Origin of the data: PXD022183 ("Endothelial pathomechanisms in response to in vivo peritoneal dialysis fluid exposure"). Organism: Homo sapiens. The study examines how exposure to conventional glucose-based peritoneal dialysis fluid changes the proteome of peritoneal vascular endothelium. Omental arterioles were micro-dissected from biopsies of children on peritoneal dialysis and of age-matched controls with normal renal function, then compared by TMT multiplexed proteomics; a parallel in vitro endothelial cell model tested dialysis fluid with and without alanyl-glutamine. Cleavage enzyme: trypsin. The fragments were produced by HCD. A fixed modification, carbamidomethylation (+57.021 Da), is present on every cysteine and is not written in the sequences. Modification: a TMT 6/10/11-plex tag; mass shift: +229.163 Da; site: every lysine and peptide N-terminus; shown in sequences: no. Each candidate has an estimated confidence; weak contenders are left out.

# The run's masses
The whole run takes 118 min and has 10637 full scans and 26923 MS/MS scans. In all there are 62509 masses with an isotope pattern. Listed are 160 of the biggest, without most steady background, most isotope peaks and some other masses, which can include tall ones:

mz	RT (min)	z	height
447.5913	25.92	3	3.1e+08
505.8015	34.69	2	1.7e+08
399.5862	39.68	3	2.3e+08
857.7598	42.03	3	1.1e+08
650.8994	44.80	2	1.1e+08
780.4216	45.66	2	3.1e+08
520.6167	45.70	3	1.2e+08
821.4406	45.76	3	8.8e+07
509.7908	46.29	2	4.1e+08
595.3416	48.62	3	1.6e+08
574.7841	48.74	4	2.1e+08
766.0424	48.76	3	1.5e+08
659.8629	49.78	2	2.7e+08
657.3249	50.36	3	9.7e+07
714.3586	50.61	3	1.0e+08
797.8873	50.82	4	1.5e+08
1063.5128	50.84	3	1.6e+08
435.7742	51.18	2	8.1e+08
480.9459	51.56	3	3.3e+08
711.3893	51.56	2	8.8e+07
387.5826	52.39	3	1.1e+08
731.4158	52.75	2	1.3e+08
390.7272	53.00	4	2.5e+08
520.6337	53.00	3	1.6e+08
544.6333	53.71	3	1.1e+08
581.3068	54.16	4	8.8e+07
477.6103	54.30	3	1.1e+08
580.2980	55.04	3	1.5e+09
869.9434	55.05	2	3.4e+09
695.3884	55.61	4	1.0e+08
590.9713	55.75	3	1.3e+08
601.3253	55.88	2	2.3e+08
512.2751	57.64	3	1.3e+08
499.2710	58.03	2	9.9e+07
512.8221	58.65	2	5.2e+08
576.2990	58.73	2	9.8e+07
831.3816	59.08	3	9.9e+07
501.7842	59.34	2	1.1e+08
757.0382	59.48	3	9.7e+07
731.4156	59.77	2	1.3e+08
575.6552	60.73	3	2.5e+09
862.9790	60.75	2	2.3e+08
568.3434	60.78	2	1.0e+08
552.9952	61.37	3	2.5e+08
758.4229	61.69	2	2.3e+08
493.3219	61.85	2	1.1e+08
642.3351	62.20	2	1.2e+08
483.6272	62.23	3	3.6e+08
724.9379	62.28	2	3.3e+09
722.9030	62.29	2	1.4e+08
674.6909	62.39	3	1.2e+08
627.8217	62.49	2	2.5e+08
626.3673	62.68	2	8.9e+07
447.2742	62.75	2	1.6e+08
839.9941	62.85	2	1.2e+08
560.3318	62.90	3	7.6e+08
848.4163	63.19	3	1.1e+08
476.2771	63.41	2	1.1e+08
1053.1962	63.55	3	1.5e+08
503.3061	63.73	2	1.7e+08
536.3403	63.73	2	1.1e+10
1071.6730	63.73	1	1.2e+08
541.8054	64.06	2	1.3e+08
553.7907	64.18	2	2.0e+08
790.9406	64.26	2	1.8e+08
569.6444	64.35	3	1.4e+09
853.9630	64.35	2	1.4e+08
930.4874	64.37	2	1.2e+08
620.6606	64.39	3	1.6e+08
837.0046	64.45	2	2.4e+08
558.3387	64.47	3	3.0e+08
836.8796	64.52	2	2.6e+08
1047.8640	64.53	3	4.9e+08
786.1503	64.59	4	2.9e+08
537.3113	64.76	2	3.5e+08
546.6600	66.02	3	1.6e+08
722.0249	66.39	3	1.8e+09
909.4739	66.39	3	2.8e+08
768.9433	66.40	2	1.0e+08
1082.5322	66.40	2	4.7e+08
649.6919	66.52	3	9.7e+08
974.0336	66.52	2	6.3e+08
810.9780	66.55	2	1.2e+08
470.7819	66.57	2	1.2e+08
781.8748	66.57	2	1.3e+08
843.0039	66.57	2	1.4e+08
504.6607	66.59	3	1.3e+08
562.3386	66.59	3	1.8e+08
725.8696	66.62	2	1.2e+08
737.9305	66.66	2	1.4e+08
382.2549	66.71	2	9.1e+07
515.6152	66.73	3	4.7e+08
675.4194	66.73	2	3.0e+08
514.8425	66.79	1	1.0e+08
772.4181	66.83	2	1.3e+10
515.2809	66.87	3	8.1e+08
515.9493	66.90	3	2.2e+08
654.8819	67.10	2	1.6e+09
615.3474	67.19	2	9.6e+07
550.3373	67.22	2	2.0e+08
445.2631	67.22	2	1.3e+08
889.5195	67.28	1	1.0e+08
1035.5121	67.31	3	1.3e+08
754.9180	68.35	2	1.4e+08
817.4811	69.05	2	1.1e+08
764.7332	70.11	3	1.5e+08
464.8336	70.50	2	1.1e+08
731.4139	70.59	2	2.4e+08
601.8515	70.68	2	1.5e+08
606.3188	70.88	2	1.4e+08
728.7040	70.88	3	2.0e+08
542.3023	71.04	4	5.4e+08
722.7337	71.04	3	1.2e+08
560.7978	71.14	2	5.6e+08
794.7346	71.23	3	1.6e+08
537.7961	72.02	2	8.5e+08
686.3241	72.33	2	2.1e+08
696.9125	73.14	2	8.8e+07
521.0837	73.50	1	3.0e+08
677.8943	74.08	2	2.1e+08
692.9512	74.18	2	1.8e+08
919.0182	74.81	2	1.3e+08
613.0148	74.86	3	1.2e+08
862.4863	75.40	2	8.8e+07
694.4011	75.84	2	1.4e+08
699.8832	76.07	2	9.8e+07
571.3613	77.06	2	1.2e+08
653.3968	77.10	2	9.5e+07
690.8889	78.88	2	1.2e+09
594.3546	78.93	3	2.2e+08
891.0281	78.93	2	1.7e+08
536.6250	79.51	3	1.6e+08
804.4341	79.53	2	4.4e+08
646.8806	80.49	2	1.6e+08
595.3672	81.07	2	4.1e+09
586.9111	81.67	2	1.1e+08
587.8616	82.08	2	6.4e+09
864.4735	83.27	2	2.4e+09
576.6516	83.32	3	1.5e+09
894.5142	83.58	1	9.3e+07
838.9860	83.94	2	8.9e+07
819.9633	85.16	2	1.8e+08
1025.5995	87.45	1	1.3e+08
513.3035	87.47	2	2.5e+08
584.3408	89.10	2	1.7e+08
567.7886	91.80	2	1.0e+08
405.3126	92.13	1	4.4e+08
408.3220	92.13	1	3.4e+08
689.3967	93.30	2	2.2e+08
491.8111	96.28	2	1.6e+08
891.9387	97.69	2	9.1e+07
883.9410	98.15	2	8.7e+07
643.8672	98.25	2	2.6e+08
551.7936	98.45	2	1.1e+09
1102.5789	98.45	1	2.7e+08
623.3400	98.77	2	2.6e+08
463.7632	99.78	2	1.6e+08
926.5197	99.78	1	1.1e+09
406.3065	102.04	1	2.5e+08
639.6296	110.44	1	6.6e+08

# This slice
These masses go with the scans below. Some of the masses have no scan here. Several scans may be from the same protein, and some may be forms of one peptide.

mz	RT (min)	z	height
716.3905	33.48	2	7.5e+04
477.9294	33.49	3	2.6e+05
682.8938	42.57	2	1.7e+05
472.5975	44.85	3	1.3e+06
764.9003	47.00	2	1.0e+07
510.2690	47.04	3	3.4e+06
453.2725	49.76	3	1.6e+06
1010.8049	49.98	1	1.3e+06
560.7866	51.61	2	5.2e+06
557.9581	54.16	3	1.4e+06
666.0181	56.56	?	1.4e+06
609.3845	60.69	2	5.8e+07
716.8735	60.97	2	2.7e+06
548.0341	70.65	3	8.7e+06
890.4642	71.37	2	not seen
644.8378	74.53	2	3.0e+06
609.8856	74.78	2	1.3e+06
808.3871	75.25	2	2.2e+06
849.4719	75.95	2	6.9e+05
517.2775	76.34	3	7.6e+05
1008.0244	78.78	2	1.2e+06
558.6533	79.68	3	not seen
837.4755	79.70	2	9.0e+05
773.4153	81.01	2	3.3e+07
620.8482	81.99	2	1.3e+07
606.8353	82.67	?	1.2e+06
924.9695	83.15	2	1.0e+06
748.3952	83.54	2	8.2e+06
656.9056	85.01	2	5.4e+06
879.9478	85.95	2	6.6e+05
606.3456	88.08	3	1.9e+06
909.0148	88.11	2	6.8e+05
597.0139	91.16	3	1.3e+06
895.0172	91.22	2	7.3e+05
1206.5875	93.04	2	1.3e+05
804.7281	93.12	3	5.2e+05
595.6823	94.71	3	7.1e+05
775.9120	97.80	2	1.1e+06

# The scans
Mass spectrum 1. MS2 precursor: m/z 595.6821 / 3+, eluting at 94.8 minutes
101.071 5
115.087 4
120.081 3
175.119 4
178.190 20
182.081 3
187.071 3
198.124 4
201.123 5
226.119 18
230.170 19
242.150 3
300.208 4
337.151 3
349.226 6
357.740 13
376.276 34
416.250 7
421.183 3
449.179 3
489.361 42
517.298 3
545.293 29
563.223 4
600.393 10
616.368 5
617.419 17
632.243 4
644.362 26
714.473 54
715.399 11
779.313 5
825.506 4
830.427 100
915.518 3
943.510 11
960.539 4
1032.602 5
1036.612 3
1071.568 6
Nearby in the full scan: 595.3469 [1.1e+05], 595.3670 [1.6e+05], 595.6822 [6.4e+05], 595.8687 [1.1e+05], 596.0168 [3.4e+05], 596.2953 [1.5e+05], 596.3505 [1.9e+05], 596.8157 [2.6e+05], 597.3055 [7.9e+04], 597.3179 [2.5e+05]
Likeliest peptide: WEVADLQPQLK
Match probability: 99%
Annotated peaks: 101.071 = imm(Q) | 187.071 = internal-AD | 198.124 = internal-QP-CO | 226.119 = internal-QP | 230.170 = intact tag | 242.150 = internal-LQ | 349.226 = y4-NH3++ | 357.740 = y4++ | 376.276 = y1 | 416.250 = b1 | 489.361 = y2 | 517.298 = a2 | 545.293 = b2 | 600.393 = y3-NH3 | 616.368 = a3 | 617.419 = y3 | 644.362 = b3 | 714.473 = y4 | 715.399 = b4 | 825.506 = y5-NH3 | 830.427 = b5 | 915.518 = a6 | 943.510 = b6 | 1071.568 = b7

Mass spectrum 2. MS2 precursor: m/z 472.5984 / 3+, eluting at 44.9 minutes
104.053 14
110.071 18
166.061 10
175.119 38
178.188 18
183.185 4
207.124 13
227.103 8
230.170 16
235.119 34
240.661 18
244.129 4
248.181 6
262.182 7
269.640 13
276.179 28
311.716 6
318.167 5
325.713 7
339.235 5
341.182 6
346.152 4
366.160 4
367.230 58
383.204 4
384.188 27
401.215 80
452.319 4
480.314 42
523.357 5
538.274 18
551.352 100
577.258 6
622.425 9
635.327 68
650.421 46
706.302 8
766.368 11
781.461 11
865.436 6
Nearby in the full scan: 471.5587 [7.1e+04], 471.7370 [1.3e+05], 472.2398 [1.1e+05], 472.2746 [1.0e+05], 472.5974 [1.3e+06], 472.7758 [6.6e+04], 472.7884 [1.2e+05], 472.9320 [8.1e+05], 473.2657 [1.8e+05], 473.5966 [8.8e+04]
Likeliest peptide: HLAVMPHPER
Match probability: 99%
Annotated peaks: 104.053 = imm(M) | 110.071 = imm(H) | 175.119 = y1 | 207.124 = internal-PH-CO | 227.103 = internal-PE | 230.170 = intact tag | 235.119 = internal-PH | 240.661 = b2++ | 269.640 = y4++ | 276.179 = b3++ | 318.167 = y5++ | 325.713 = b4++ | 339.235 = a1 | 366.160 = internal-MPH | 367.230 = b1 | 383.204 = y3-H2O | 384.188 = y3-NH3 | 401.215 = y3 | 452.319 = a2 | 480.314 = b2 | 523.357 = a3 | 538.274 = y4 | 551.352 = b3 | 622.425 = a4 | 635.327 = y5 | 650.421 = b4 | 766.368 = y6 | 781.461 = b5 | 865.436 = y7

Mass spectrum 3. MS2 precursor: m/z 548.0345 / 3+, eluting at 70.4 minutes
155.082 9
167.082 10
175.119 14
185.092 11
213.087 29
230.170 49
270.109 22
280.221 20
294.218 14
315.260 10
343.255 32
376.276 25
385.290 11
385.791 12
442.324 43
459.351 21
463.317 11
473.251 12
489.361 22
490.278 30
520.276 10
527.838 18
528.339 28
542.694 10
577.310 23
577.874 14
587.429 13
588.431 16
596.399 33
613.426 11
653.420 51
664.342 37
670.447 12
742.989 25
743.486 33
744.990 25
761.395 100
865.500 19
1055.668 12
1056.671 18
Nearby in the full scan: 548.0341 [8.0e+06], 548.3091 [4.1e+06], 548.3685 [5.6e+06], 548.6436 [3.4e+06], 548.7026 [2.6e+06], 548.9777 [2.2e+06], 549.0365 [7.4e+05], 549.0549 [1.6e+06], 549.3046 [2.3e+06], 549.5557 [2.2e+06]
Likeliest peptide: KPIQEVLK
Match probability: 99%
Annotated peaks: 230.170 = intact tag | 294.218 = b1++ | 376.276 = y1 | 463.317 = b4++ | 489.361 = y2 | 527.838 = b5++ | 528.339 = y7++ | 587.429 = b1 | 588.431 = y3 | 1055.668 = y7

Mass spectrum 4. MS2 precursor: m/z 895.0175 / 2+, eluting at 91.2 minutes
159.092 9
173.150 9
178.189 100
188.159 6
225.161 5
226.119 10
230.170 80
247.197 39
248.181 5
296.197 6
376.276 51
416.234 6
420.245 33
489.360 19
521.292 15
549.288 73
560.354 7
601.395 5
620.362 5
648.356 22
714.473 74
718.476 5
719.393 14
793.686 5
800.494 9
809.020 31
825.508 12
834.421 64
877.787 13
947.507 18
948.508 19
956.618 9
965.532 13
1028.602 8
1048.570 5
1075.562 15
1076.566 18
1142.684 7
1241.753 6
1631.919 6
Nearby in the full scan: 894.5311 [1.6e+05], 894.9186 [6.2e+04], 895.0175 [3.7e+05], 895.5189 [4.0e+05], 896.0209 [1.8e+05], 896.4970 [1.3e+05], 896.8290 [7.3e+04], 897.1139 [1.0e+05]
Against scan 1, this peptide measures about 4.00 Da heavier. The peaks in common include scan 1's y1, y2 and y4. Moved by the same mass: scan 1's b1 to 420.245, b2 to 549.288, b3 to 648.356, b4 to 719.393, b5 to 834.421.
Likeliest peptide: W(kyn)EVADLQPQLK
Match probability: 90%
Annotated peaks: 159.092 = imm(W) | 226.119 = internal-QP | 230.170 = intact tag | 376.276 = y1 | 420.245 = b1 | 489.360 = y2 | 521.292 = a2 | 549.288 = b2 | 620.362 = a3 | 648.356 = b3 | 714.473 = y4 | 719.393 = b4 | 825.508 = y5-NH3 | 834.421 = b5 | 947.507 = b6 | 948.508 = b6 iso1 | 1075.562 = b7 | 1076.566 = b7 iso1

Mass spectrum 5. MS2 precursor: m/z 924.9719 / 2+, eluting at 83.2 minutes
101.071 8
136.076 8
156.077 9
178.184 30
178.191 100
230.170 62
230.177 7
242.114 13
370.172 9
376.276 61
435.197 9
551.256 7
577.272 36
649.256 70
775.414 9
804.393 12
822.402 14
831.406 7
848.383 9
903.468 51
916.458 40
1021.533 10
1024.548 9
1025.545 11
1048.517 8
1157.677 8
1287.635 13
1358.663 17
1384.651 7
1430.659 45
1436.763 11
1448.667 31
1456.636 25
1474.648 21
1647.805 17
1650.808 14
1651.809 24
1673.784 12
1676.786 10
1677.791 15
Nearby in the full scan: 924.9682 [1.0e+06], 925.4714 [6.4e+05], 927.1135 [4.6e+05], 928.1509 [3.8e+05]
Likeliest peptide: none found

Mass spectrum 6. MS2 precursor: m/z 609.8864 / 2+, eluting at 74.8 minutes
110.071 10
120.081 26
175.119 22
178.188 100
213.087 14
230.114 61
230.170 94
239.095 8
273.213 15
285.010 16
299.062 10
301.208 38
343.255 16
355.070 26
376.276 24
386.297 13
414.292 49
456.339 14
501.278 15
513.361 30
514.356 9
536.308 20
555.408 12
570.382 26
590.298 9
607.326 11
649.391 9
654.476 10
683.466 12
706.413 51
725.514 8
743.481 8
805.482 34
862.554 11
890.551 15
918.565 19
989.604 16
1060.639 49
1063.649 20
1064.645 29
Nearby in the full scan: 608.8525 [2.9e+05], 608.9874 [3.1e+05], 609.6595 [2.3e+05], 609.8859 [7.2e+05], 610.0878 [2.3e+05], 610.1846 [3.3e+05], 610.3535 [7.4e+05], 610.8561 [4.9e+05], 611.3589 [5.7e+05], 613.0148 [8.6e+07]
Likeliest peptide: ALVGLCK
Match probability: 99%
Annotated peaks: 230.170 = intact tag | 273.213 = a1 | 301.208 = b1 | 376.276 = y1 | 386.297 = a2 | 414.292 = b2 | 513.361 = b3 | 536.308 = y2 | 570.382 = b4 | 649.391 = y3 | 683.466 = b5 | 706.413 = y4 | 805.482 = y5 | 918.565 = y6

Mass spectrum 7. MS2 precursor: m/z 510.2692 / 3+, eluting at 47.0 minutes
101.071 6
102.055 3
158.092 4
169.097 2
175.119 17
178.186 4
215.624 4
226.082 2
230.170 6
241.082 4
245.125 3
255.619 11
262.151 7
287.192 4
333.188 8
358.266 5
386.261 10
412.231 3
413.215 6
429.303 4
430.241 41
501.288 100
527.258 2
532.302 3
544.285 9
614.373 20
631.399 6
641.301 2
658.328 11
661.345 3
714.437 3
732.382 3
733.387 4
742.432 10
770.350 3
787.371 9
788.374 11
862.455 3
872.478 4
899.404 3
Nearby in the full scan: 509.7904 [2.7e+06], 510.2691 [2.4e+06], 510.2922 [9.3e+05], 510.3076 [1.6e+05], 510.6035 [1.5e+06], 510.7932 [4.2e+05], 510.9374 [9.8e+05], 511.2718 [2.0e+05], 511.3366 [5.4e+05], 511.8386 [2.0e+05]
Likeliest peptide: GVDLQENNPASR
Match probability: 99%
Annotated peaks: 101.071 = imm(Q) | 102.055 = imm(E) | 158.092 = y1-NH3 | 169.097 = internal-PA | 175.119 = y1 | 215.624 = y4++ | 230.170 = intact tag | 245.125 = y2-NH3 | 262.151 = y2 | 287.192 = b1 | 333.188 = y3 | 358.266 = a2 | 386.261 = b2 | 412.231 = y4-H2O | 413.215 = y4-NH3 | 430.241 = y4 | 501.288 = b3 | 527.258 = y5-NH3 | 544.285 = y5 | 614.373 = b4 | 641.301 = y6-NH3 | 658.328 = y6 | 714.437 = a5 | 742.432 = b5 | 770.350 = y7-NH3 | 787.371 = y7

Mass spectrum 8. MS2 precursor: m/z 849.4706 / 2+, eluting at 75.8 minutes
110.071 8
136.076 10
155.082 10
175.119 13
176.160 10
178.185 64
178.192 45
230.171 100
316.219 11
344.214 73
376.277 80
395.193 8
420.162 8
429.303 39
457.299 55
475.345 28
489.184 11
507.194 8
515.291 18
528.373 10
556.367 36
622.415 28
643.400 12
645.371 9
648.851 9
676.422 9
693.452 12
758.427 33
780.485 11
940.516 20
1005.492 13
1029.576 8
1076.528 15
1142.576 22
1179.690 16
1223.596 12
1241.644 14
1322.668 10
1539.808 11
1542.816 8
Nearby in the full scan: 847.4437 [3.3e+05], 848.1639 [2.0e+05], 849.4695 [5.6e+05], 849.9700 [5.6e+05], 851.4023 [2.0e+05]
Likeliest peptide: NIVSDCSAFVK
Match probability: 99%
Annotated peaks: 230.171 = intact tag | 316.219 = a1 | 344.214 = b1 | 376.277 = y1 | 429.303 = a2 | 457.299 = b2 | 475.345 = y2 | 528.373 = a3 | 556.367 = b3 | 622.415 = y3 | 643.400 = b4 | 676.422 = y4-NH3 | 693.452 = y4 | 758.427 = b5 | 780.485 = y5 | 940.516 = y6 | 1005.492 = b7 | 1076.528 = b8 | 1142.576 = y8 | 1223.596 = b9 | 1241.644 = y9 | 1322.668 = b10

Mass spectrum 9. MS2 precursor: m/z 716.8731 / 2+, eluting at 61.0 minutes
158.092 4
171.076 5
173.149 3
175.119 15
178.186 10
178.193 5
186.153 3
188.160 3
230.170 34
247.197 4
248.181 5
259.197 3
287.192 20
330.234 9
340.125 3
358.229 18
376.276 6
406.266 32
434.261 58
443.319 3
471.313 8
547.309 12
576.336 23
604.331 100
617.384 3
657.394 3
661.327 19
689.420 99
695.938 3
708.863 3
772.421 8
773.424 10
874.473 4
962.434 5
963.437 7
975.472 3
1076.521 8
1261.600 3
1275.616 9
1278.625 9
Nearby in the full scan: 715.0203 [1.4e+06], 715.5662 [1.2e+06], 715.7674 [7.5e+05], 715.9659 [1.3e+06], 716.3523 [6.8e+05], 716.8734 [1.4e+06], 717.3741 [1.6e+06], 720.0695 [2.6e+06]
Likeliest peptide: QIWDTAGQER
Match probability: 70%
Next best: QLWDTAGQER (confidence 30%)
Annotated peaks, assuming the first: 158.092 = y1-NH3 | 175.119 = y1 | 230.170 = intact tag | 330.234 = a1 | 358.229 = b1 | 443.319 = a2 | 471.313 = b2 | 657.394 = b3 | 661.327 = y6 | 772.421 = b4 | 962.434 = y8

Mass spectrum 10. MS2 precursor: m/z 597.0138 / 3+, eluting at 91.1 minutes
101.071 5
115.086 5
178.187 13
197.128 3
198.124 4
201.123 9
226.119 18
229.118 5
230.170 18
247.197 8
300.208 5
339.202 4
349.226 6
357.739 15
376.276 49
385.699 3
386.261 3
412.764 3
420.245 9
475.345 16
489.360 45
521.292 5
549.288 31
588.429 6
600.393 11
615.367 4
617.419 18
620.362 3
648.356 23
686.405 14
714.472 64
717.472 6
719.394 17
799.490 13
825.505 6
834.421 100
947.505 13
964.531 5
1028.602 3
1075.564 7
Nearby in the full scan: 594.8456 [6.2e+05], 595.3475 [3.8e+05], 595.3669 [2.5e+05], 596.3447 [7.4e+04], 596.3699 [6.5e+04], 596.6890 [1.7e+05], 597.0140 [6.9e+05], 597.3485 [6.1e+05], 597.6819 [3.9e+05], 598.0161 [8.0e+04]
The same neutral mass as scan 4, at another charge and at about the same time. Recurring here: that scan's b3, b4, b5, b6, b7, y1, y2 and y4.
Likeliest peptide: W(kyn)EVADLQPQLK
Match probability: 90%
Annotated peaks: 101.071 = imm(Q) | 198.124 = internal-QP-CO | 201.123 = internal-EV-CO | 226.119 = internal-QP | 229.118 = internal-EV | 230.170 = intact tag | 339.202 = internal-LQP | 349.226 = y4-NH3++ | 357.739 = y4++ | 376.276 = y1 | 420.245 = b1 | 489.360 = y2 | 521.292 = a2 | 549.288 = b2 | 600.393 = y3-NH3 | 617.419 = y3 | 620.362 = a3 | 648.356 = b3 | 714.472 = y4 | 719.394 = b4 | 825.505 = y5-NH3 | 834.421 = b5 | 947.505 = b6 | 1075.564 = b7

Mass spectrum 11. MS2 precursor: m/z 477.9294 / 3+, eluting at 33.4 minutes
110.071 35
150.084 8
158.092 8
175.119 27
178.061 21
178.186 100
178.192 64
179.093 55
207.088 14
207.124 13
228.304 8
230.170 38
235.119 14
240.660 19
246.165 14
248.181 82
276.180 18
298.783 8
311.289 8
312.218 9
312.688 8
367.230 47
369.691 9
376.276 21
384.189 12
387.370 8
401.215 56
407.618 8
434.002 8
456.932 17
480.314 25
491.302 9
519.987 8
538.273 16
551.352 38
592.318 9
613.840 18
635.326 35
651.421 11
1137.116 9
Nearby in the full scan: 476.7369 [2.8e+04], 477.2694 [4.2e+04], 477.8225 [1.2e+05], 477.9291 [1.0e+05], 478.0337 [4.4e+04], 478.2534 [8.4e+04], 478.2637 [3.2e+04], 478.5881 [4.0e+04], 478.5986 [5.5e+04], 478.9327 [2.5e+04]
Against scan 2, this peptide measures about 15.99 Da heavier. Shared peaks include that scan's b2, b2++, b3, b3++, y1, y3, y4 and y5.
Likeliest peptide: HLAVM(ox)PHPER
Match probability: 99%
Annotated peaks: 110.071 = imm(H) | 158.092 = y1-NH3 | 175.119 = y1 | 230.170 = intact tag | 240.660 = b2++ | 276.180 = b3++ | 367.230 = b1 | 384.189 = y3-NH3 | 401.215 = y3 | 480.314 = b2 | 538.273 = y4 | 551.352 = b3 | 635.326 = y5

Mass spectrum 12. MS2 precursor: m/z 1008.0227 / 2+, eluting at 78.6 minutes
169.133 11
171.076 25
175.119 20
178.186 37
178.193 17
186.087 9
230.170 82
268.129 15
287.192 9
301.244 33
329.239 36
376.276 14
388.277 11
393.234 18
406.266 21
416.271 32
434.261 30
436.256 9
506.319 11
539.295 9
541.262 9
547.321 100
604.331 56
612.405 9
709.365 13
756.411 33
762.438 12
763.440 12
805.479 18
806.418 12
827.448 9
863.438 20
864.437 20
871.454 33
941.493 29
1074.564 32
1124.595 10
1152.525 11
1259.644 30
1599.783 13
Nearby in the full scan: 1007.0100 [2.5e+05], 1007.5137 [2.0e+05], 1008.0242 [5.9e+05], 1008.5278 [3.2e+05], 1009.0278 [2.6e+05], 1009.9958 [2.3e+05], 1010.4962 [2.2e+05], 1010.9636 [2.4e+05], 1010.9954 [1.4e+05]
Likeliest peptide: VSPQDANPLMAN(deam)GTLTR
Match probability: 98%
Annotated peaks: 175.119 = y1 | 186.087 = internal-AN | 230.170 = intact tag | 301.244 = a1 | 329.239 = b1 | 388.277 = a2 | 416.271 = b2 | 547.321 = y5 | 756.411 = b5 | 827.448 = b6 | 941.493 = b7 | 1074.564 = y10 | 1259.644 = y12 | 1599.783 = y15

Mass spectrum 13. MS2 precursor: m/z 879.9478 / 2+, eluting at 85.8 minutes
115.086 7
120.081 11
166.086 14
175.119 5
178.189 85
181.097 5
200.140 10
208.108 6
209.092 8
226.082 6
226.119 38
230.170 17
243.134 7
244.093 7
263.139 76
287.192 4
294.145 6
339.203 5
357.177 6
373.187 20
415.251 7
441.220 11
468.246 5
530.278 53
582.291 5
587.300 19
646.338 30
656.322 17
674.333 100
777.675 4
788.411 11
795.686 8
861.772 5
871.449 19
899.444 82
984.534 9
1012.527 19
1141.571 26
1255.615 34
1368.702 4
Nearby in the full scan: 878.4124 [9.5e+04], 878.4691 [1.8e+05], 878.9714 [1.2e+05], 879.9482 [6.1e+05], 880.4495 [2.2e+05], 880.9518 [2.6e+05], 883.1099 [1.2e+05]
Likeliest peptide: GQDGSPQIENIQPF
Match probability: 99%
Annotated peaks: 120.081 = imm(F) | 166.086 = y1 | 226.119 = internal-PQ | 230.170 = intact tag | 243.134 = internal-IE | 244.093 = internal-QD | 263.139 = y2 | 287.192 = b1 | 339.203 = internal-PQI | 357.177 = internal-IEN | 373.187 = y3-H2O | 415.251 = b2 | 468.246 = internal-PQIE | 530.278 = b3 | 582.291 = internal-PQIEN | 587.300 = b4 | 646.338 = a5 | 656.322 = b5-H2O | 674.333 = b5 | 871.449 = a7 | 899.444 = b7 | 984.534 = a8 | 1012.527 = b8 | 1141.571 = b9 | 1255.615 = b10 | 1368.702 = b11

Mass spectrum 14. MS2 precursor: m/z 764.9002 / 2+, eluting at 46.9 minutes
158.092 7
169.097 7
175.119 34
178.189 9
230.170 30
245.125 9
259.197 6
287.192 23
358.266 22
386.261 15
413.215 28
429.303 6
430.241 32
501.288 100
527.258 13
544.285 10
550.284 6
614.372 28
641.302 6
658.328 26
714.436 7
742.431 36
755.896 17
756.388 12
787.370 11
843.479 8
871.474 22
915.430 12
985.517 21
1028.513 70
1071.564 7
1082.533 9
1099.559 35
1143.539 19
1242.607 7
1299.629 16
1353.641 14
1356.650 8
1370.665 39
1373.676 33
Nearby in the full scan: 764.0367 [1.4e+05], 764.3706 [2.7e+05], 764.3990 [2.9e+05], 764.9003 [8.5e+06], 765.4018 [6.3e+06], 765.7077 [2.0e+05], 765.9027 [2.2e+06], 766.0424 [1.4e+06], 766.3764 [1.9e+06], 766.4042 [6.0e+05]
The same neutral mass as scan 7, in a different charge state and at about the same time. Shared peaks include scan 7's b3, b4, b5, y1, y4, y5, y6 and y7.
Likeliest peptide: GVDLQENNPASR
Match probability: 99%
Annotated peaks: 158.092 = y1-NH3 | 169.097 = internal-PA | 175.119 = y1 | 230.170 = intact tag | 245.125 = y2-NH3 | 259.197 = a1 | 287.192 = b1 | 358.266 = a2 | 386.261 = b2 | 413.215 = y4-NH3 | 430.241 = y4 | 501.288 = b3 | 527.258 = y5-NH3 | 544.285 = y5 | 614.372 = b4 | 641.302 = y6-NH3 | 658.328 = y6 | 714.436 = a5 | 742.431 = b5 | 755.896 = precursor-H2O++ | 756.388 = precursor-NH3++ | 787.370 = y7 | 843.479 = a6 | 871.474 = b6 | 915.430 = y8 | 985.517 = b7 | 1028.513 = y9 | 1071.564 = a8 | 1082.533 = b8-NH3 | 1099.559 = b8 | 1143.539 = y10 | 1242.607 = y11

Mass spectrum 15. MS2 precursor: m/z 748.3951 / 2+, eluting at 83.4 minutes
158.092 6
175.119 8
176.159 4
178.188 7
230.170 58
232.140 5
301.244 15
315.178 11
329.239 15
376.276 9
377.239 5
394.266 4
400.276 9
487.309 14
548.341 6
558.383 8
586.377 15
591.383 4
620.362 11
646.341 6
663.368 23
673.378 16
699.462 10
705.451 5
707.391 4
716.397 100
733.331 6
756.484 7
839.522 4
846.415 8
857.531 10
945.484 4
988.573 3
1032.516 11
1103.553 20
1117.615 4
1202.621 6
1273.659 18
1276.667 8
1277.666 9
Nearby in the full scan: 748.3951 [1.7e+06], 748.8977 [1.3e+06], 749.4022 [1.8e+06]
Likeliest peptide: VASVLGTMEM(ox)GR
Match probability: 98%
Annotated peaks: 158.092 = y1-NH3 | 175.119 = y1 | 230.170 = intact tag | 232.140 = y2 | 301.244 = a1 | 315.178 = y3-CH4SO | 329.239 = b1 | 400.276 = b2 | 487.309 = b3 | 558.383 = a4 | 586.377 = b4 | 699.462 = b5 | 716.397 = precursor-CH4SO++ | 733.331 = y7-CH4SO | 756.484 = b6 | 839.522 = b7-H2O | 846.415 = y8-CH4SO | 857.531 = b7 | 945.484 = y9-CH4SO | 988.573 = b8 | 1032.516 = y10-CH4SO | 1103.553 = y11-CH4SO | 1117.615 = b9

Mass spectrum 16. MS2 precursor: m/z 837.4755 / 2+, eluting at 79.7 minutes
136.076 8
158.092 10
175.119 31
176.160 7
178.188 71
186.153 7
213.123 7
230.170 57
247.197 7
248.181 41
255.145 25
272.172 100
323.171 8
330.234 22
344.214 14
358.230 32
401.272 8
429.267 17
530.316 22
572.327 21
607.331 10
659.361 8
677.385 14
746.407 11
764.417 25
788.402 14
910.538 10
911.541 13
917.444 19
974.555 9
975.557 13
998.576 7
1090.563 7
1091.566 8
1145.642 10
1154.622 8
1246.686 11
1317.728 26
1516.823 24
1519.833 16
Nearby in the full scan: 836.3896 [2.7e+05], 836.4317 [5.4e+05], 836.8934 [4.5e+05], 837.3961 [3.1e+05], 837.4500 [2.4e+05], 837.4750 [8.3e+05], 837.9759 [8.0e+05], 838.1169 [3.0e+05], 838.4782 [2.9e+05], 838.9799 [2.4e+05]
Likeliest peptide: QATFSPIVTVEPR
Match probability: 99%
Annotated peaks: 158.092 = y1-NH3 | 175.119 = y1 | 230.170 = intact tag | 255.145 = y2-NH3 | 272.172 = y2 | 330.234 = a1 | 358.230 = b1 | 401.272 = a2 | 429.267 = b2 | 530.316 = b3 | 677.385 = b4 | 746.407 = b5-H2O | 764.417 = b5 | 910.538 = y8 | 974.555 = b7

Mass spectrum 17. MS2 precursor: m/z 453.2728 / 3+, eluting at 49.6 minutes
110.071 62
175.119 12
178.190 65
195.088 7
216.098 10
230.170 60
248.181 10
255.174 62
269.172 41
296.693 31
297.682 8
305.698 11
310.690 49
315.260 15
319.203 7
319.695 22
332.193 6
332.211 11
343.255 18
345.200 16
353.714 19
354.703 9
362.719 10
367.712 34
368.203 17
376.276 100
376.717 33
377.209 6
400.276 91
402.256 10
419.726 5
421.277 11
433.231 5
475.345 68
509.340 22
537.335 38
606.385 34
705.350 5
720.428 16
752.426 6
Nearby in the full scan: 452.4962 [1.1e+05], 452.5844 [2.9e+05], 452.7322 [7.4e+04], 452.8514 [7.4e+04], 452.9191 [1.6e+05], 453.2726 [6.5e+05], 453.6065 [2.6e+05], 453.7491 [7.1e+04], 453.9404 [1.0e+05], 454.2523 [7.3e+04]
Likeliest peptide: IGHTNMVK
Match probability: 99%
Annotated peaks: 110.071 = imm(H) | 195.088 = internal-GH | 216.098 = internal-TN | 230.170 = intact tag | 269.172 = b3++ | 310.690 = b4-H2O++ | 315.260 = a1 | 319.695 = b4++ | 343.255 = b1 | 367.712 = b5-H2O++ | 368.203 = b5-NH3++ | 376.276 = y1 | 376.717 = b5++ | 400.276 = b2 | 433.231 = b6-H2O++ | 475.345 = y2 | 509.340 = a3 | 537.335 = b3 | 606.385 = y3 | 720.428 = y4 | 752.426 = b5

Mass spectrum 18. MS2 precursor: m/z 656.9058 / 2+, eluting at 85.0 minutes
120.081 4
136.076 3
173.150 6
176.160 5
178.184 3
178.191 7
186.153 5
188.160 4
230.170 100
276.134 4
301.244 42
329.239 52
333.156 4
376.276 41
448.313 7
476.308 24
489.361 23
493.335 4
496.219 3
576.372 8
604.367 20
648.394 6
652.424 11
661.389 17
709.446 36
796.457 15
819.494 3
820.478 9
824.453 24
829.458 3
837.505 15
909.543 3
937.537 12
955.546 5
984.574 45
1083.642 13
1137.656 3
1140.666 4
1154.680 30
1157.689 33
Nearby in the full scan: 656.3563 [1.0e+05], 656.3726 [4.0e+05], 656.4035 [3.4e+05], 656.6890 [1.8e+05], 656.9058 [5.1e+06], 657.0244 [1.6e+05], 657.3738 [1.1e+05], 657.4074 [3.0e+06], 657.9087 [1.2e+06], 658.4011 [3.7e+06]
Likeliest peptide: VFQGYLK
Match probability: 99%
Annotated peaks: 120.081 = imm(F) | 136.076 = imm(Y) | 230.170 = intact tag | 276.134 = internal-FQ | 301.244 = a1 | 329.239 = b1 | 333.156 = internal-FQG | 376.276 = y1 | 448.313 = a2 | 476.308 = b2 | 489.361 = y2 | 496.219 = internal-FQGY | 576.372 = a3 | 604.367 = b3 | 648.394 = precursor-NH3++ | 652.424 = y3 | 661.389 = b4 | 709.446 = y4 | 796.457 = a5 | 820.478 = y5-NH3 | 824.453 = b5 | 837.505 = y5 | 909.543 = a6 | 937.537 = b6 | 984.574 = y6

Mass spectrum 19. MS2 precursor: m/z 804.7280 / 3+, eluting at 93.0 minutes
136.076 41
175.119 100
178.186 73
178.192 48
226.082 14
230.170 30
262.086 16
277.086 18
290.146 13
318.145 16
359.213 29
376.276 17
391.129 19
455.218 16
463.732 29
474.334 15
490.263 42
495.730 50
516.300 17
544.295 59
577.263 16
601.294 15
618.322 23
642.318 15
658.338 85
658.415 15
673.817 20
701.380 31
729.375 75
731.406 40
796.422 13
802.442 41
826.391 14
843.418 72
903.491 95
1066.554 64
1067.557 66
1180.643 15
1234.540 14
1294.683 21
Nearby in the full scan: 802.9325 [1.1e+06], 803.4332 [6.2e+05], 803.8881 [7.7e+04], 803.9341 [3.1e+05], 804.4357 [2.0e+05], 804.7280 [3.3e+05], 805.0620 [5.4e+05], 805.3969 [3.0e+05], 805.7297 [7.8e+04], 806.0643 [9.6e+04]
Likeliest peptide: EGQNANM(ox)ENLYTALQSIDR
Match probability: 99%
Annotated peaks: 136.076 = imm(Y) | 175.119 = y1 | 230.170 = intact tag | 262.086 = internal-NM(ox) | 277.086 = internal-M(ox)E | 290.146 = y2 | 359.213 = b1 | 391.129 = internal-NM(ox)E | 490.263 = y4 | 516.300 = a3 | 544.295 = b3 | 601.294 = y5-NH3 | 618.322 = y5 | 658.338 = b4 | 701.380 = a5 | 729.375 = b5 | 731.406 = y6 | 802.442 = y7 | 826.391 = b6-NH3 | 843.418 = b6 | 903.491 = y8 | 1066.554 = y9 | 1067.557 = y9 iso1

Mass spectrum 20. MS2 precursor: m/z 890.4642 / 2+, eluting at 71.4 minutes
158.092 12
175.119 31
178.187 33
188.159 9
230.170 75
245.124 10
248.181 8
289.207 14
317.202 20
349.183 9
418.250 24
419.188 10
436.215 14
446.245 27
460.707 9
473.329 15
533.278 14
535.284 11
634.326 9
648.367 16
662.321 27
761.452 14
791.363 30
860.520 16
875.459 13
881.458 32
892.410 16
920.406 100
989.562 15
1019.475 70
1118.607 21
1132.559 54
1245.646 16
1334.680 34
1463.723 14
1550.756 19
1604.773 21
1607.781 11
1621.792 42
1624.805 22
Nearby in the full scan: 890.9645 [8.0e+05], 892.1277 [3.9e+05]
Likeliest peptide: SESEEEVLLVSSSR
Match probability: 99%
Annotated peaks: 158.092 = y1-NH3 | 175.119 = y1 | 230.170 = intact tag | 245.124 = y2-NH3 | 289.207 = a1 | 317.202 = b1 | 349.183 = y3 | 418.250 = a2 | 419.188 = y4-NH3 | 436.215 = y4 | 446.245 = b2 | 533.278 = b3 | 535.284 = y5 | 634.326 = a4 | 648.367 = y6 | 662.321 = b4 | 761.452 = y7 | 791.363 = b5 | 860.520 = y8 | 881.458 = precursor-H2O++ | 892.410 = a6 | 920.406 = b6 | 989.562 = y9 | 1019.475 = b7 | 1118.607 = y10 | 1132.559 = b8 | 1245.646 = b9 | 1334.680 = y12 | 1463.723 = y13

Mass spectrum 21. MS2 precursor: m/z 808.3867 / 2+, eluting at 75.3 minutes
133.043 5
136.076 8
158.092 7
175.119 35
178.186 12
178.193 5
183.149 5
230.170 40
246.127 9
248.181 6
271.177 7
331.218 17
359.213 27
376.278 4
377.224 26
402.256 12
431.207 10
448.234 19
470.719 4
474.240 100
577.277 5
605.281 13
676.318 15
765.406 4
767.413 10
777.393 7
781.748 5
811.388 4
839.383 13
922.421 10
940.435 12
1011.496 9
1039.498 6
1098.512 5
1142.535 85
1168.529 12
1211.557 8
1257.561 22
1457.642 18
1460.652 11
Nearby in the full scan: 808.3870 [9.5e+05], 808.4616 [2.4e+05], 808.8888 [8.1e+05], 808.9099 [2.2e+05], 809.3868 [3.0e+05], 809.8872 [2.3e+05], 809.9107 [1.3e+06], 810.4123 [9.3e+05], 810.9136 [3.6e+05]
Likeliest peptide: EN(deam)MAYTVECLR
Match probability: 99%
Annotated peaks: 133.043 = imm(C(cam)) | 136.076 = imm(Y) | 158.092 = y1-NH3 | 175.119 = y1 | 230.170 = intact tag | 271.177 = y2-NH3 | 331.218 = a1 | 359.213 = b1 | 431.207 = y3-NH3 | 448.234 = y3 | 474.240 = b2 | 577.277 = y4 | 605.281 = b3 | 676.318 = b4 | 777.393 = y6 | 811.388 = a5 | 839.383 = b5 | 922.421 = b6-H2O | 940.435 = b6 | 1011.496 = y8 | 1039.498 = b7 | 1142.535 = y9 | 1257.561 = y10

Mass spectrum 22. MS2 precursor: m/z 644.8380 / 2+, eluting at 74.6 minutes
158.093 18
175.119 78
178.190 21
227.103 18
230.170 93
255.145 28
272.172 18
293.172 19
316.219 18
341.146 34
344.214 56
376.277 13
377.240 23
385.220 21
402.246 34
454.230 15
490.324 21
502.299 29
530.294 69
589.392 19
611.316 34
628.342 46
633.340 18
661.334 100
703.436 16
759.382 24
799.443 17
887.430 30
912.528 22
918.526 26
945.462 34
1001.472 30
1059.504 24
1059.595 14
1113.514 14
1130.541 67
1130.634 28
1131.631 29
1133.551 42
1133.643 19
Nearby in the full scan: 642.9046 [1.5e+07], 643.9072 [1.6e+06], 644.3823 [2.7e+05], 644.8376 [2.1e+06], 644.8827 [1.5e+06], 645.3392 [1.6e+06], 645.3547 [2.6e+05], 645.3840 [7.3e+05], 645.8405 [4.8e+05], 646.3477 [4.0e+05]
Likeliest peptide: NWMPENIR
Match probability: 99%
Annotated peaks: 158.093 = y1-NH3 | 175.119 = y1 | 227.103 = internal-PE | 230.170 = intact tag | 316.219 = a1 | 341.146 = internal-PEN | 344.214 = b1 | 385.220 = y3-NH3 | 402.246 = y3 | 454.230 = internal-PENI | 502.299 = a2 | 530.294 = b2 | 611.316 = y5-NH3 | 628.342 = y5 | 633.340 = a3 | 661.334 = b3 | 759.382 = y6 | 887.430 = b5 | 945.462 = y7 | 1001.472 = b6

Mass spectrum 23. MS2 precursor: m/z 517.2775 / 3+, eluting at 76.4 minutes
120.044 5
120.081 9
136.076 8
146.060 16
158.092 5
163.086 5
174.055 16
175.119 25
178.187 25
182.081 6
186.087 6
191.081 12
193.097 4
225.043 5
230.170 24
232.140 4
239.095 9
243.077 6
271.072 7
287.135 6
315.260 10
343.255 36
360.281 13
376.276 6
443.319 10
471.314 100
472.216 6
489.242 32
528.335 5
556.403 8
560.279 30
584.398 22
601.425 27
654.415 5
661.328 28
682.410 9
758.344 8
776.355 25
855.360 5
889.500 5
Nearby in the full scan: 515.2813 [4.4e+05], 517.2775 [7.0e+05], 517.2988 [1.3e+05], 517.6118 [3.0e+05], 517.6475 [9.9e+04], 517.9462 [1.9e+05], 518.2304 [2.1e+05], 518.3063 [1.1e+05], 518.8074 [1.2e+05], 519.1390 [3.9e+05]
Likeliest peptide: LQIW(kyn)DTAGQER
Match probability: 40%
Next best: LQLW(kyn)DTAGQER (confidence 15%); IQLW(kyn)DTAGQER (confidence 15%); IQIW(kyn)DTAGQER (confidence 15%)
Annotated peaks, assuming the first: 158.092 = y1-NH3 | 175.119 = y1 | 186.087 = internal-GQ | 230.170 = intact tag | 287.135 = y2-NH3 | 315.260 = a1 | 343.255 = b1 | 443.319 = a2 | 471.314 = b2 | 472.216 = y4-NH3 | 489.242 = y4 | 556.403 = a3 | 560.279 = y5 | 584.398 = b3 | 661.328 = y6 | 758.344 = y7-H2O | 776.355 = y7 | 889.500 = b5

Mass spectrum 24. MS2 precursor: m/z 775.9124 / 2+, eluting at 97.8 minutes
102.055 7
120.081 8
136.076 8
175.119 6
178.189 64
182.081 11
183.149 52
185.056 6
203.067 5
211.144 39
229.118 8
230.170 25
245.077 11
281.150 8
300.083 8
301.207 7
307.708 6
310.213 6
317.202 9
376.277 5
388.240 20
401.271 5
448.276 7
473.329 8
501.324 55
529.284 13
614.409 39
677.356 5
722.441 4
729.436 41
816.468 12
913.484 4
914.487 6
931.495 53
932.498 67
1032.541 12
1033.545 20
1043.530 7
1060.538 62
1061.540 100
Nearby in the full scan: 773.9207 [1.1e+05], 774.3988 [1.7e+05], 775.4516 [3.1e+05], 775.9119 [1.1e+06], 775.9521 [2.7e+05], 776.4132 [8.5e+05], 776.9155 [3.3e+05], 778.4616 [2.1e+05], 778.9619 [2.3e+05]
Likeliest peptide: SALLDSDEPLVY
Match probability: 99%
Annotated peaks: 102.055 = imm(E) | 136.076 = imm(Y) | 182.081 = y1 | 230.170 = intact tag | 281.150 = y2 | 310.213 = internal-PLV | 317.202 = b1 | 388.240 = b2 | 473.329 = a3 | 501.324 = b3 | 614.409 = b4 | 729.436 = b5 | 816.468 = b6 | 913.484 = b7-H2O | 931.495 = b7 | 1032.541 = a8 | 1060.538 = b8

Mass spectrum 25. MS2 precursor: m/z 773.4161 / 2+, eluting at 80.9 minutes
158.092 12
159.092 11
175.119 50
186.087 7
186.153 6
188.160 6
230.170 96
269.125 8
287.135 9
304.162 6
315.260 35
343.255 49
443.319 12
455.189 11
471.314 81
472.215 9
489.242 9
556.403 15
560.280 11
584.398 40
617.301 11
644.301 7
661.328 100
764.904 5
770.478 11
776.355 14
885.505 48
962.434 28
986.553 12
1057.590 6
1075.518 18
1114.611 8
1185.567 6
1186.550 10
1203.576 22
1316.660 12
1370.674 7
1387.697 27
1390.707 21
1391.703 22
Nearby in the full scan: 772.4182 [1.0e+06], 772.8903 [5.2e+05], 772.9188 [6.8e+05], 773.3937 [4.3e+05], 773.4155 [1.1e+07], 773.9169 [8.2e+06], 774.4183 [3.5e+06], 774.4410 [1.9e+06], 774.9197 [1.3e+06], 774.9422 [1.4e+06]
Likeliest peptide: LQIWDTAGQER
Match probability: 55%
Next best: LQLWDTAGQER (confidence 25%); IQLWDTAGQER (confidence 15%)
Annotated peaks, assuming the first: 158.092 = y1-NH3 | 159.092 = imm(W) | 175.119 = y1 | 186.087 = internal-GQ | 230.170 = intact tag | 287.135 = y2-NH3 | 304.162 = y2 | 315.260 = a1 | 343.255 = b1 | 443.319 = a2 | 471.314 = b2 | 472.215 = y4-NH3 | 489.242 = y4 | 556.403 = a3 | 560.280 = y5 | 584.398 = b3 | 644.301 = y6-NH3 | 661.328 = y6 | 764.904 = precursor-NH3++ | 770.478 = b4 | 776.355 = y7 | 885.505 = b5 | 962.434 = y8 | 986.553 = b6 | 1057.590 = b7 | 1075.518 = y9 | 1114.611 = b8 | 1185.567 = y10-H2O | 1186.550 = y10-NH3 | 1203.576 = y10

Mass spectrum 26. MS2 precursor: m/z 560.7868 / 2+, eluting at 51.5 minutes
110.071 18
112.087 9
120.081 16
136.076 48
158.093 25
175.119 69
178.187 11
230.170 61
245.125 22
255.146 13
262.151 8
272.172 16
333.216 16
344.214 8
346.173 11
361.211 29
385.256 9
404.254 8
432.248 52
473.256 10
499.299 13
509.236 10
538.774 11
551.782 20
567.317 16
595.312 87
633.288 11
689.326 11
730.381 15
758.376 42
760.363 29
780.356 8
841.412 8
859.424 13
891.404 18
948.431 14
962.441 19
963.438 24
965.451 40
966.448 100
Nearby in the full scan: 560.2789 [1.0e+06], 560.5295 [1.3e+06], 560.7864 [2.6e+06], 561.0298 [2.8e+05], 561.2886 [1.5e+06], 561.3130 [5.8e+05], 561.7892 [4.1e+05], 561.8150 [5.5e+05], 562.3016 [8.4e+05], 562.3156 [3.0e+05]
Likeliest peptide: MAYYTSR
Match probability: 99%
Annotated peaks: 112.087 = imm(R-NH3) | 136.076 = imm(Y) | 158.093 = y1-NH3 | 175.119 = y1 | 230.170 = intact tag | 245.125 = y2-NH3 | 262.151 = y2 | 333.216 = a1 | 346.173 = y3-NH3 | 361.211 = b1 | 404.254 = a2 | 432.248 = b2 | 509.236 = y4-NH3 | 551.782 = precursor-H2O++ | 567.317 = a3 | 595.312 = b3 | 689.326 = y5 | 730.381 = a4 | 758.376 = b4 | 760.363 = y6 | 841.412 = b5-H2O | 859.424 = b5

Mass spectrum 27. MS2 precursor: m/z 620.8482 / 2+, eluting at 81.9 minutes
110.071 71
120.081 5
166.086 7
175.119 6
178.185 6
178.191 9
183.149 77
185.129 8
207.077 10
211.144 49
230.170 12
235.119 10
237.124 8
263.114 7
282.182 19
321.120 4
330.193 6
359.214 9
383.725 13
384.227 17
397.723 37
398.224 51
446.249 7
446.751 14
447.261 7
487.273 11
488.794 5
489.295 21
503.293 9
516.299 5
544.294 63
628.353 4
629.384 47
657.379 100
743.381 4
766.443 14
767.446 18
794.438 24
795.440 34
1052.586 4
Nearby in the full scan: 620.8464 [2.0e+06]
Likeliest peptide: EQGIHPLAF
Match probability: 99%
Annotated peaks: 110.071 = imm(H) | 120.081 = imm(F) | 166.086 = y1 | 183.149 = internal-PL-CO | 185.129 = internal-LA | 211.144 = internal-PL | 230.170 = intact tag | 235.119 = internal-HP | 237.124 = y2 | 282.182 = internal-PLA | 359.214 = b1 | 397.723 = b5++ | 446.249 = b6++ | 447.261 = y4 | 487.273 = b2 | 516.299 = a3 | 544.294 = b3 | 629.384 = a4 | 657.379 = b4 | 766.443 = a5 | 794.438 = b5

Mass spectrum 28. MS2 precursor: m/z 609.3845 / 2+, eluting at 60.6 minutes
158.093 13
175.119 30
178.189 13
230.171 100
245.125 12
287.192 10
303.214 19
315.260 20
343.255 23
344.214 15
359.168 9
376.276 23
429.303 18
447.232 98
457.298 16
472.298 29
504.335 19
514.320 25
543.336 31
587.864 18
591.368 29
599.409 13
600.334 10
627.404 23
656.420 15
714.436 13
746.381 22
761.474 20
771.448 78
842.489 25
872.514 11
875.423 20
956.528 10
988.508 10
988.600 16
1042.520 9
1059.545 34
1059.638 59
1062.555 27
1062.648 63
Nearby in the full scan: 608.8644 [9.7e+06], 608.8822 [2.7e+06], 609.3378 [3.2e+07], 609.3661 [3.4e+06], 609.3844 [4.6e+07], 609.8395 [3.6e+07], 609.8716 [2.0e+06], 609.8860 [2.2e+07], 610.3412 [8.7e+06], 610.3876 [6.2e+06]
Likeliest peptide: GGLGLSGAK
Match probability: 99%
Annotated peaks: 230.171 = intact tag | 287.192 = b1 | 344.214 = b2 | 376.276 = y1 | 429.303 = a3 | 457.298 = b3 | 504.335 = y3 | 514.320 = b4 | 591.368 = y4 | 599.409 = a5 | 627.404 = b5 | 714.436 = b6 | 761.474 = y6 | 842.489 = b8
Probably co-isolated: LEALDANSR [z=2] - 175.119 = y1 | 447.232 = y4 | 472.298 = b2 | 543.336 = b3 | 656.420 = b4 | 746.381 = y7 | 771.448 = b5 | 875.423 = y8 | 956.528 = b7

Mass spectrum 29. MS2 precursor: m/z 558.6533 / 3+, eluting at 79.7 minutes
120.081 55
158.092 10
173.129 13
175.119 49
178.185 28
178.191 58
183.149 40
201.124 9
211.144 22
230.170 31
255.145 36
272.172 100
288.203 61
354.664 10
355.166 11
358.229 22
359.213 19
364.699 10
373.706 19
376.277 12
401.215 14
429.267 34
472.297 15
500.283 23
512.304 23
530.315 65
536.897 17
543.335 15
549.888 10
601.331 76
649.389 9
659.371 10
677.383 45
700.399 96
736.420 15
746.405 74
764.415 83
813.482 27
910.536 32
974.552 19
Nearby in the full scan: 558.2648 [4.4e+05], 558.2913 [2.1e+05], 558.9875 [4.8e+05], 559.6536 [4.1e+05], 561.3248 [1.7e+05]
The same neutral mass as scan 16, at another charge and at about the same time. The peaks in common include scan 16's b2, b3, b4, b5, b7, y1, y2 and y8.
Likeliest peptide: QATFSPIVTVEPR
Match probability: 99%
Annotated peaks: 120.081 = imm(F) | 158.092 = y1-NH3 | 173.129 = internal-VT-CO | 175.119 = y1 | 183.149 = internal-PI-CO | 201.124 = internal-VT | 211.144 = internal-PI | 230.170 = intact tag | 255.145 = y2-NH3 | 272.172 = y2 | 358.229 = b1 | 401.215 = y3 | 429.267 = b2 | 500.283 = y4 | 512.304 = b3-H2O | 530.315 = b3 | 601.331 = y5 | 649.389 = a4 | 659.371 = b4-H2O | 677.383 = b4 | 700.399 = y6 | 736.420 = a5 | 746.405 = b5-H2O | 764.415 = b5 | 813.482 = y7 | 910.536 = y8 | 974.552 = b7

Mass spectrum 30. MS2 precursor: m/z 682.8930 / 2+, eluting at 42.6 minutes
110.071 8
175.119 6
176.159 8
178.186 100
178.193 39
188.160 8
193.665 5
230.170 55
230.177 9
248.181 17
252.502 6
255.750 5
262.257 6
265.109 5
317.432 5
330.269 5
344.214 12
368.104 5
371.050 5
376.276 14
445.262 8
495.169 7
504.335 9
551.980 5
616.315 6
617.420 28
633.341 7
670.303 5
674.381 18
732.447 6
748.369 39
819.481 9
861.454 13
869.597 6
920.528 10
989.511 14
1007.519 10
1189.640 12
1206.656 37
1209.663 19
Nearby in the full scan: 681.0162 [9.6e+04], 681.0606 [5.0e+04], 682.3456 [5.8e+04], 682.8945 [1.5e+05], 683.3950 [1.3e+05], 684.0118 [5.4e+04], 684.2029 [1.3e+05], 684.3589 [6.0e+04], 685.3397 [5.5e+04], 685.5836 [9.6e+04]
Likeliest peptide: NTTSDLQK
Match probability: 99%
Annotated peaks: 230.170 = intact tag | 344.214 = b1 | 376.276 = y1 | 445.262 = b2 | 504.335 = y2 | 616.315 = b4-NH3 | 617.420 = y3 | 633.341 = b4 | 674.381 = precursor-NH3++ | 732.447 = y4 | 748.369 = b5 | 819.481 = y5 | 861.454 = b6 | 920.528 = y6 | 989.511 = b7

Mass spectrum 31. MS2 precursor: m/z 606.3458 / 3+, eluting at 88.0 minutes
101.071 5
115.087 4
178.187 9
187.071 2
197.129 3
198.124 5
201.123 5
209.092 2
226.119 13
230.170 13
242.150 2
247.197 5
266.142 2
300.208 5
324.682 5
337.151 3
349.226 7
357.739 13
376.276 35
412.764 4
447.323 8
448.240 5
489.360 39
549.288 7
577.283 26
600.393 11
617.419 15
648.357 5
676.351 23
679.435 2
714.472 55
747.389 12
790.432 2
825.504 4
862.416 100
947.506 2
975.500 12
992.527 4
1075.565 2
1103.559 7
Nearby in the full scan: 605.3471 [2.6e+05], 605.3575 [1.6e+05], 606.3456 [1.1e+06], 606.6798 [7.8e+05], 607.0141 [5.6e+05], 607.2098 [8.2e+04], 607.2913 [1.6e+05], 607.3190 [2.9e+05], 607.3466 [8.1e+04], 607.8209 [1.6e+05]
Compared with scan 1, this peptide measures about 31.99 Da heavier. The peaks in common include scan 1's y1, y2, y3, y4 and y4++. Shifted by that mass: scan 1's b1 to 448.240, b2 to 577.283, b3 to 676.351, b4 to 747.389, b5 to 862.416.
Likeliest peptide: W(diox)EVADLQPQLK
Match probability: 90%
Annotated peaks: 101.071 = imm(Q) | 187.071 = internal-AD | 198.124 = internal-QP-CO | 226.119 = internal-QP | 230.170 = intact tag | 242.150 = internal-LQ | 349.226 = y4-NH3++ | 357.739 = y4++ | 376.276 = y1 | 448.240 = b1 | 489.360 = y2 | 549.288 = a2 | 577.283 = b2 | 600.393 = y3-NH3 | 617.419 = y3 | 648.357 = a3 | 676.351 = b3 | 714.472 = y4 | 747.389 = b4 | 825.504 = y5-NH3 | 862.416 = b5 | 947.506 = a6 | 975.500 = b6 | 1075.565 = a7 | 1103.559 = b7

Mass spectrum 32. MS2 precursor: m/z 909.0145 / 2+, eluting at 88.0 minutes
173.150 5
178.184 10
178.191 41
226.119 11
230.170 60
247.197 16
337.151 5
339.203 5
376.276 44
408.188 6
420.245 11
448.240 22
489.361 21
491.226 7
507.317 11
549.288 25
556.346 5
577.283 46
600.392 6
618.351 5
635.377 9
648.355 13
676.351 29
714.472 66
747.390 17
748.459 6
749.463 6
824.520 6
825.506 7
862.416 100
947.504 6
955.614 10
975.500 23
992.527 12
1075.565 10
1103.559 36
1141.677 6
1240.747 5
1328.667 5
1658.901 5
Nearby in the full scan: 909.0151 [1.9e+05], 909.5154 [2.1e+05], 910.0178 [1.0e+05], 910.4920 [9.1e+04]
The same neutral mass as scan 31, at another charge and at about the same time. Recurring here: that scan's b3, b4, b5, b6, b7, y1, y2 and y4.
Likeliest peptide: W(diox)EVADLQPQLK
Match probability: 90%
Annotated peaks: 226.119 = internal-QP | 230.170 = intact tag | 339.203 = internal-LQP | 376.276 = y1 | 420.245 = a1 | 448.240 = b1 | 489.361 = y2 | 549.288 = a2 | 577.283 = b2 | 600.392 = y3-NH3 | 648.355 = a3 | 676.351 = b3 | 714.472 = y4 | 747.390 = b4 | 825.506 = y5-NH3 | 862.416 = b5 | 947.504 = a6 | 955.614 = y6 | 975.500 = b6 | 1075.565 = a7 | 1103.559 = b7 | 1141.677 = y8 | 1240.747 = y9 | 1328.667 = b9

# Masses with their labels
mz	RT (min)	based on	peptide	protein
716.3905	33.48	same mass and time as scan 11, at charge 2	HLAVM(ox)PHPER	PFAS
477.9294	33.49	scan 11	HLAVM(ox)PHPER	PFAS
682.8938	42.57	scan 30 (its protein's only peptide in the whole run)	NTTSDLQK	HDGFL3 (rests on one peptide)
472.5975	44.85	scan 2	HLAVMPHPER	PFAS
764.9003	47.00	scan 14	GVDLQENNPASR	RAB5C
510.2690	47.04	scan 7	GVDLQENNPASR	RAB5C
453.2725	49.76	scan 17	IGHTNMVK	ANK1
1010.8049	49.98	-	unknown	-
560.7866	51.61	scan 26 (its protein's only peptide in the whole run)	MAYYTSR	COL16A1 (rests on one peptide)
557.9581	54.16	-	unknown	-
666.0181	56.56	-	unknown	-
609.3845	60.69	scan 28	GGLGLSGAK	UQCRC2
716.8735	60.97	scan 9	QIWDTAGQER (I or L uncertain)	RAB10 (or a close relative)
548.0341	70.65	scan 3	KPIQEVLK	ADH1B (or a close relative)
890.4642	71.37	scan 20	SESEEEVLLVSSSR	NUDT3
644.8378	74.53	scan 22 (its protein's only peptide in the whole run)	NWMPENIR	NRP1 (rests on one peptide)
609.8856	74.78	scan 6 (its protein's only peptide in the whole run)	ALVGLCK	UNC45A (rests on one peptide)
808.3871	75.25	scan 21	EN(deam)MAYTVECLR	UQCRC2
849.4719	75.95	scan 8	NIVSDCSAFVK	ACSL1
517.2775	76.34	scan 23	LQIW(kyn)DTAGQER (I or L uncertain)	RAB10 (or a close relative)
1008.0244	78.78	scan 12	VSPQDANPLMAN(deam)GTLTR	CTNND1
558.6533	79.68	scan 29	QATFSPIVTVEPR	ANK1
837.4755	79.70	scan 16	QATFSPIVTVEPR	ANK1
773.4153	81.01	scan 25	LQIWDTAGQER (I or L uncertain)	RAB10 (or a close relative)
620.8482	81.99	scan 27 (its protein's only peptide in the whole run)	EQGIHPLAF	PODN (rests on one peptide)
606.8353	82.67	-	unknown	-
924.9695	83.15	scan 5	unknown	-
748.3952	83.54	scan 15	VASVLGTMEM(ox)GR	AKR7A2
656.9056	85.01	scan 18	VFQGYLK	ACSL1
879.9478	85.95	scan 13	GQDGSPQIENIQPF	STAT6
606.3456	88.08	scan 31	W(diox)EVADLQPQLK	UQCRC2
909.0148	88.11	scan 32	W(diox)EVADLQPQLK	UQCRC2
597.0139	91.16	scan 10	W(kyn)EVADLQPQLK	UQCRC2
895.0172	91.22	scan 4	W(kyn)EVADLQPQLK	UQCRC2
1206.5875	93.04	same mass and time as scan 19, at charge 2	EGQNANM(ox)ENLYTALQSIDR	ANK1
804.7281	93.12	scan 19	EGQNANM(ox)ENLYTALQSIDR	ANK1
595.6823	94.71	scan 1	WEVADLQPQLK	UQCRC2
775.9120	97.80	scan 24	SALLDSDEPLVY	ACSL1

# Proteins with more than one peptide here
- Scans 1, 4, 10, 21, 28, 31 and 32: 3 peptides of Cytochrome b-c1 complex subunit 2, mitochondrial (UQCRC2, P22695). These scans cover residues 117-127, 149-159 and 242-250 of its 453 residues.
- Scans 8, 18 and 24: 3 peptides of Long-chain-fatty-acid--CoA ligase 1 (ACSL1, P33121). These scans cover residues 73-84, 292-302 and 515-521 of its 698 residues.
- Scans 9, 23 and 25: 2 peptides of Ras-related protein Rab-10 (RAB10, P61026). These scans cover residues 60-70 of its 200 residues. Each could also come from a close relative.
- Scans 16, 17, 19 and 29: 3 peptides of Ankyrin-1 (ANK1, P16157). These scans cover residues 480-487, 1125-1137 and 1458-1476 of its 1881 residues.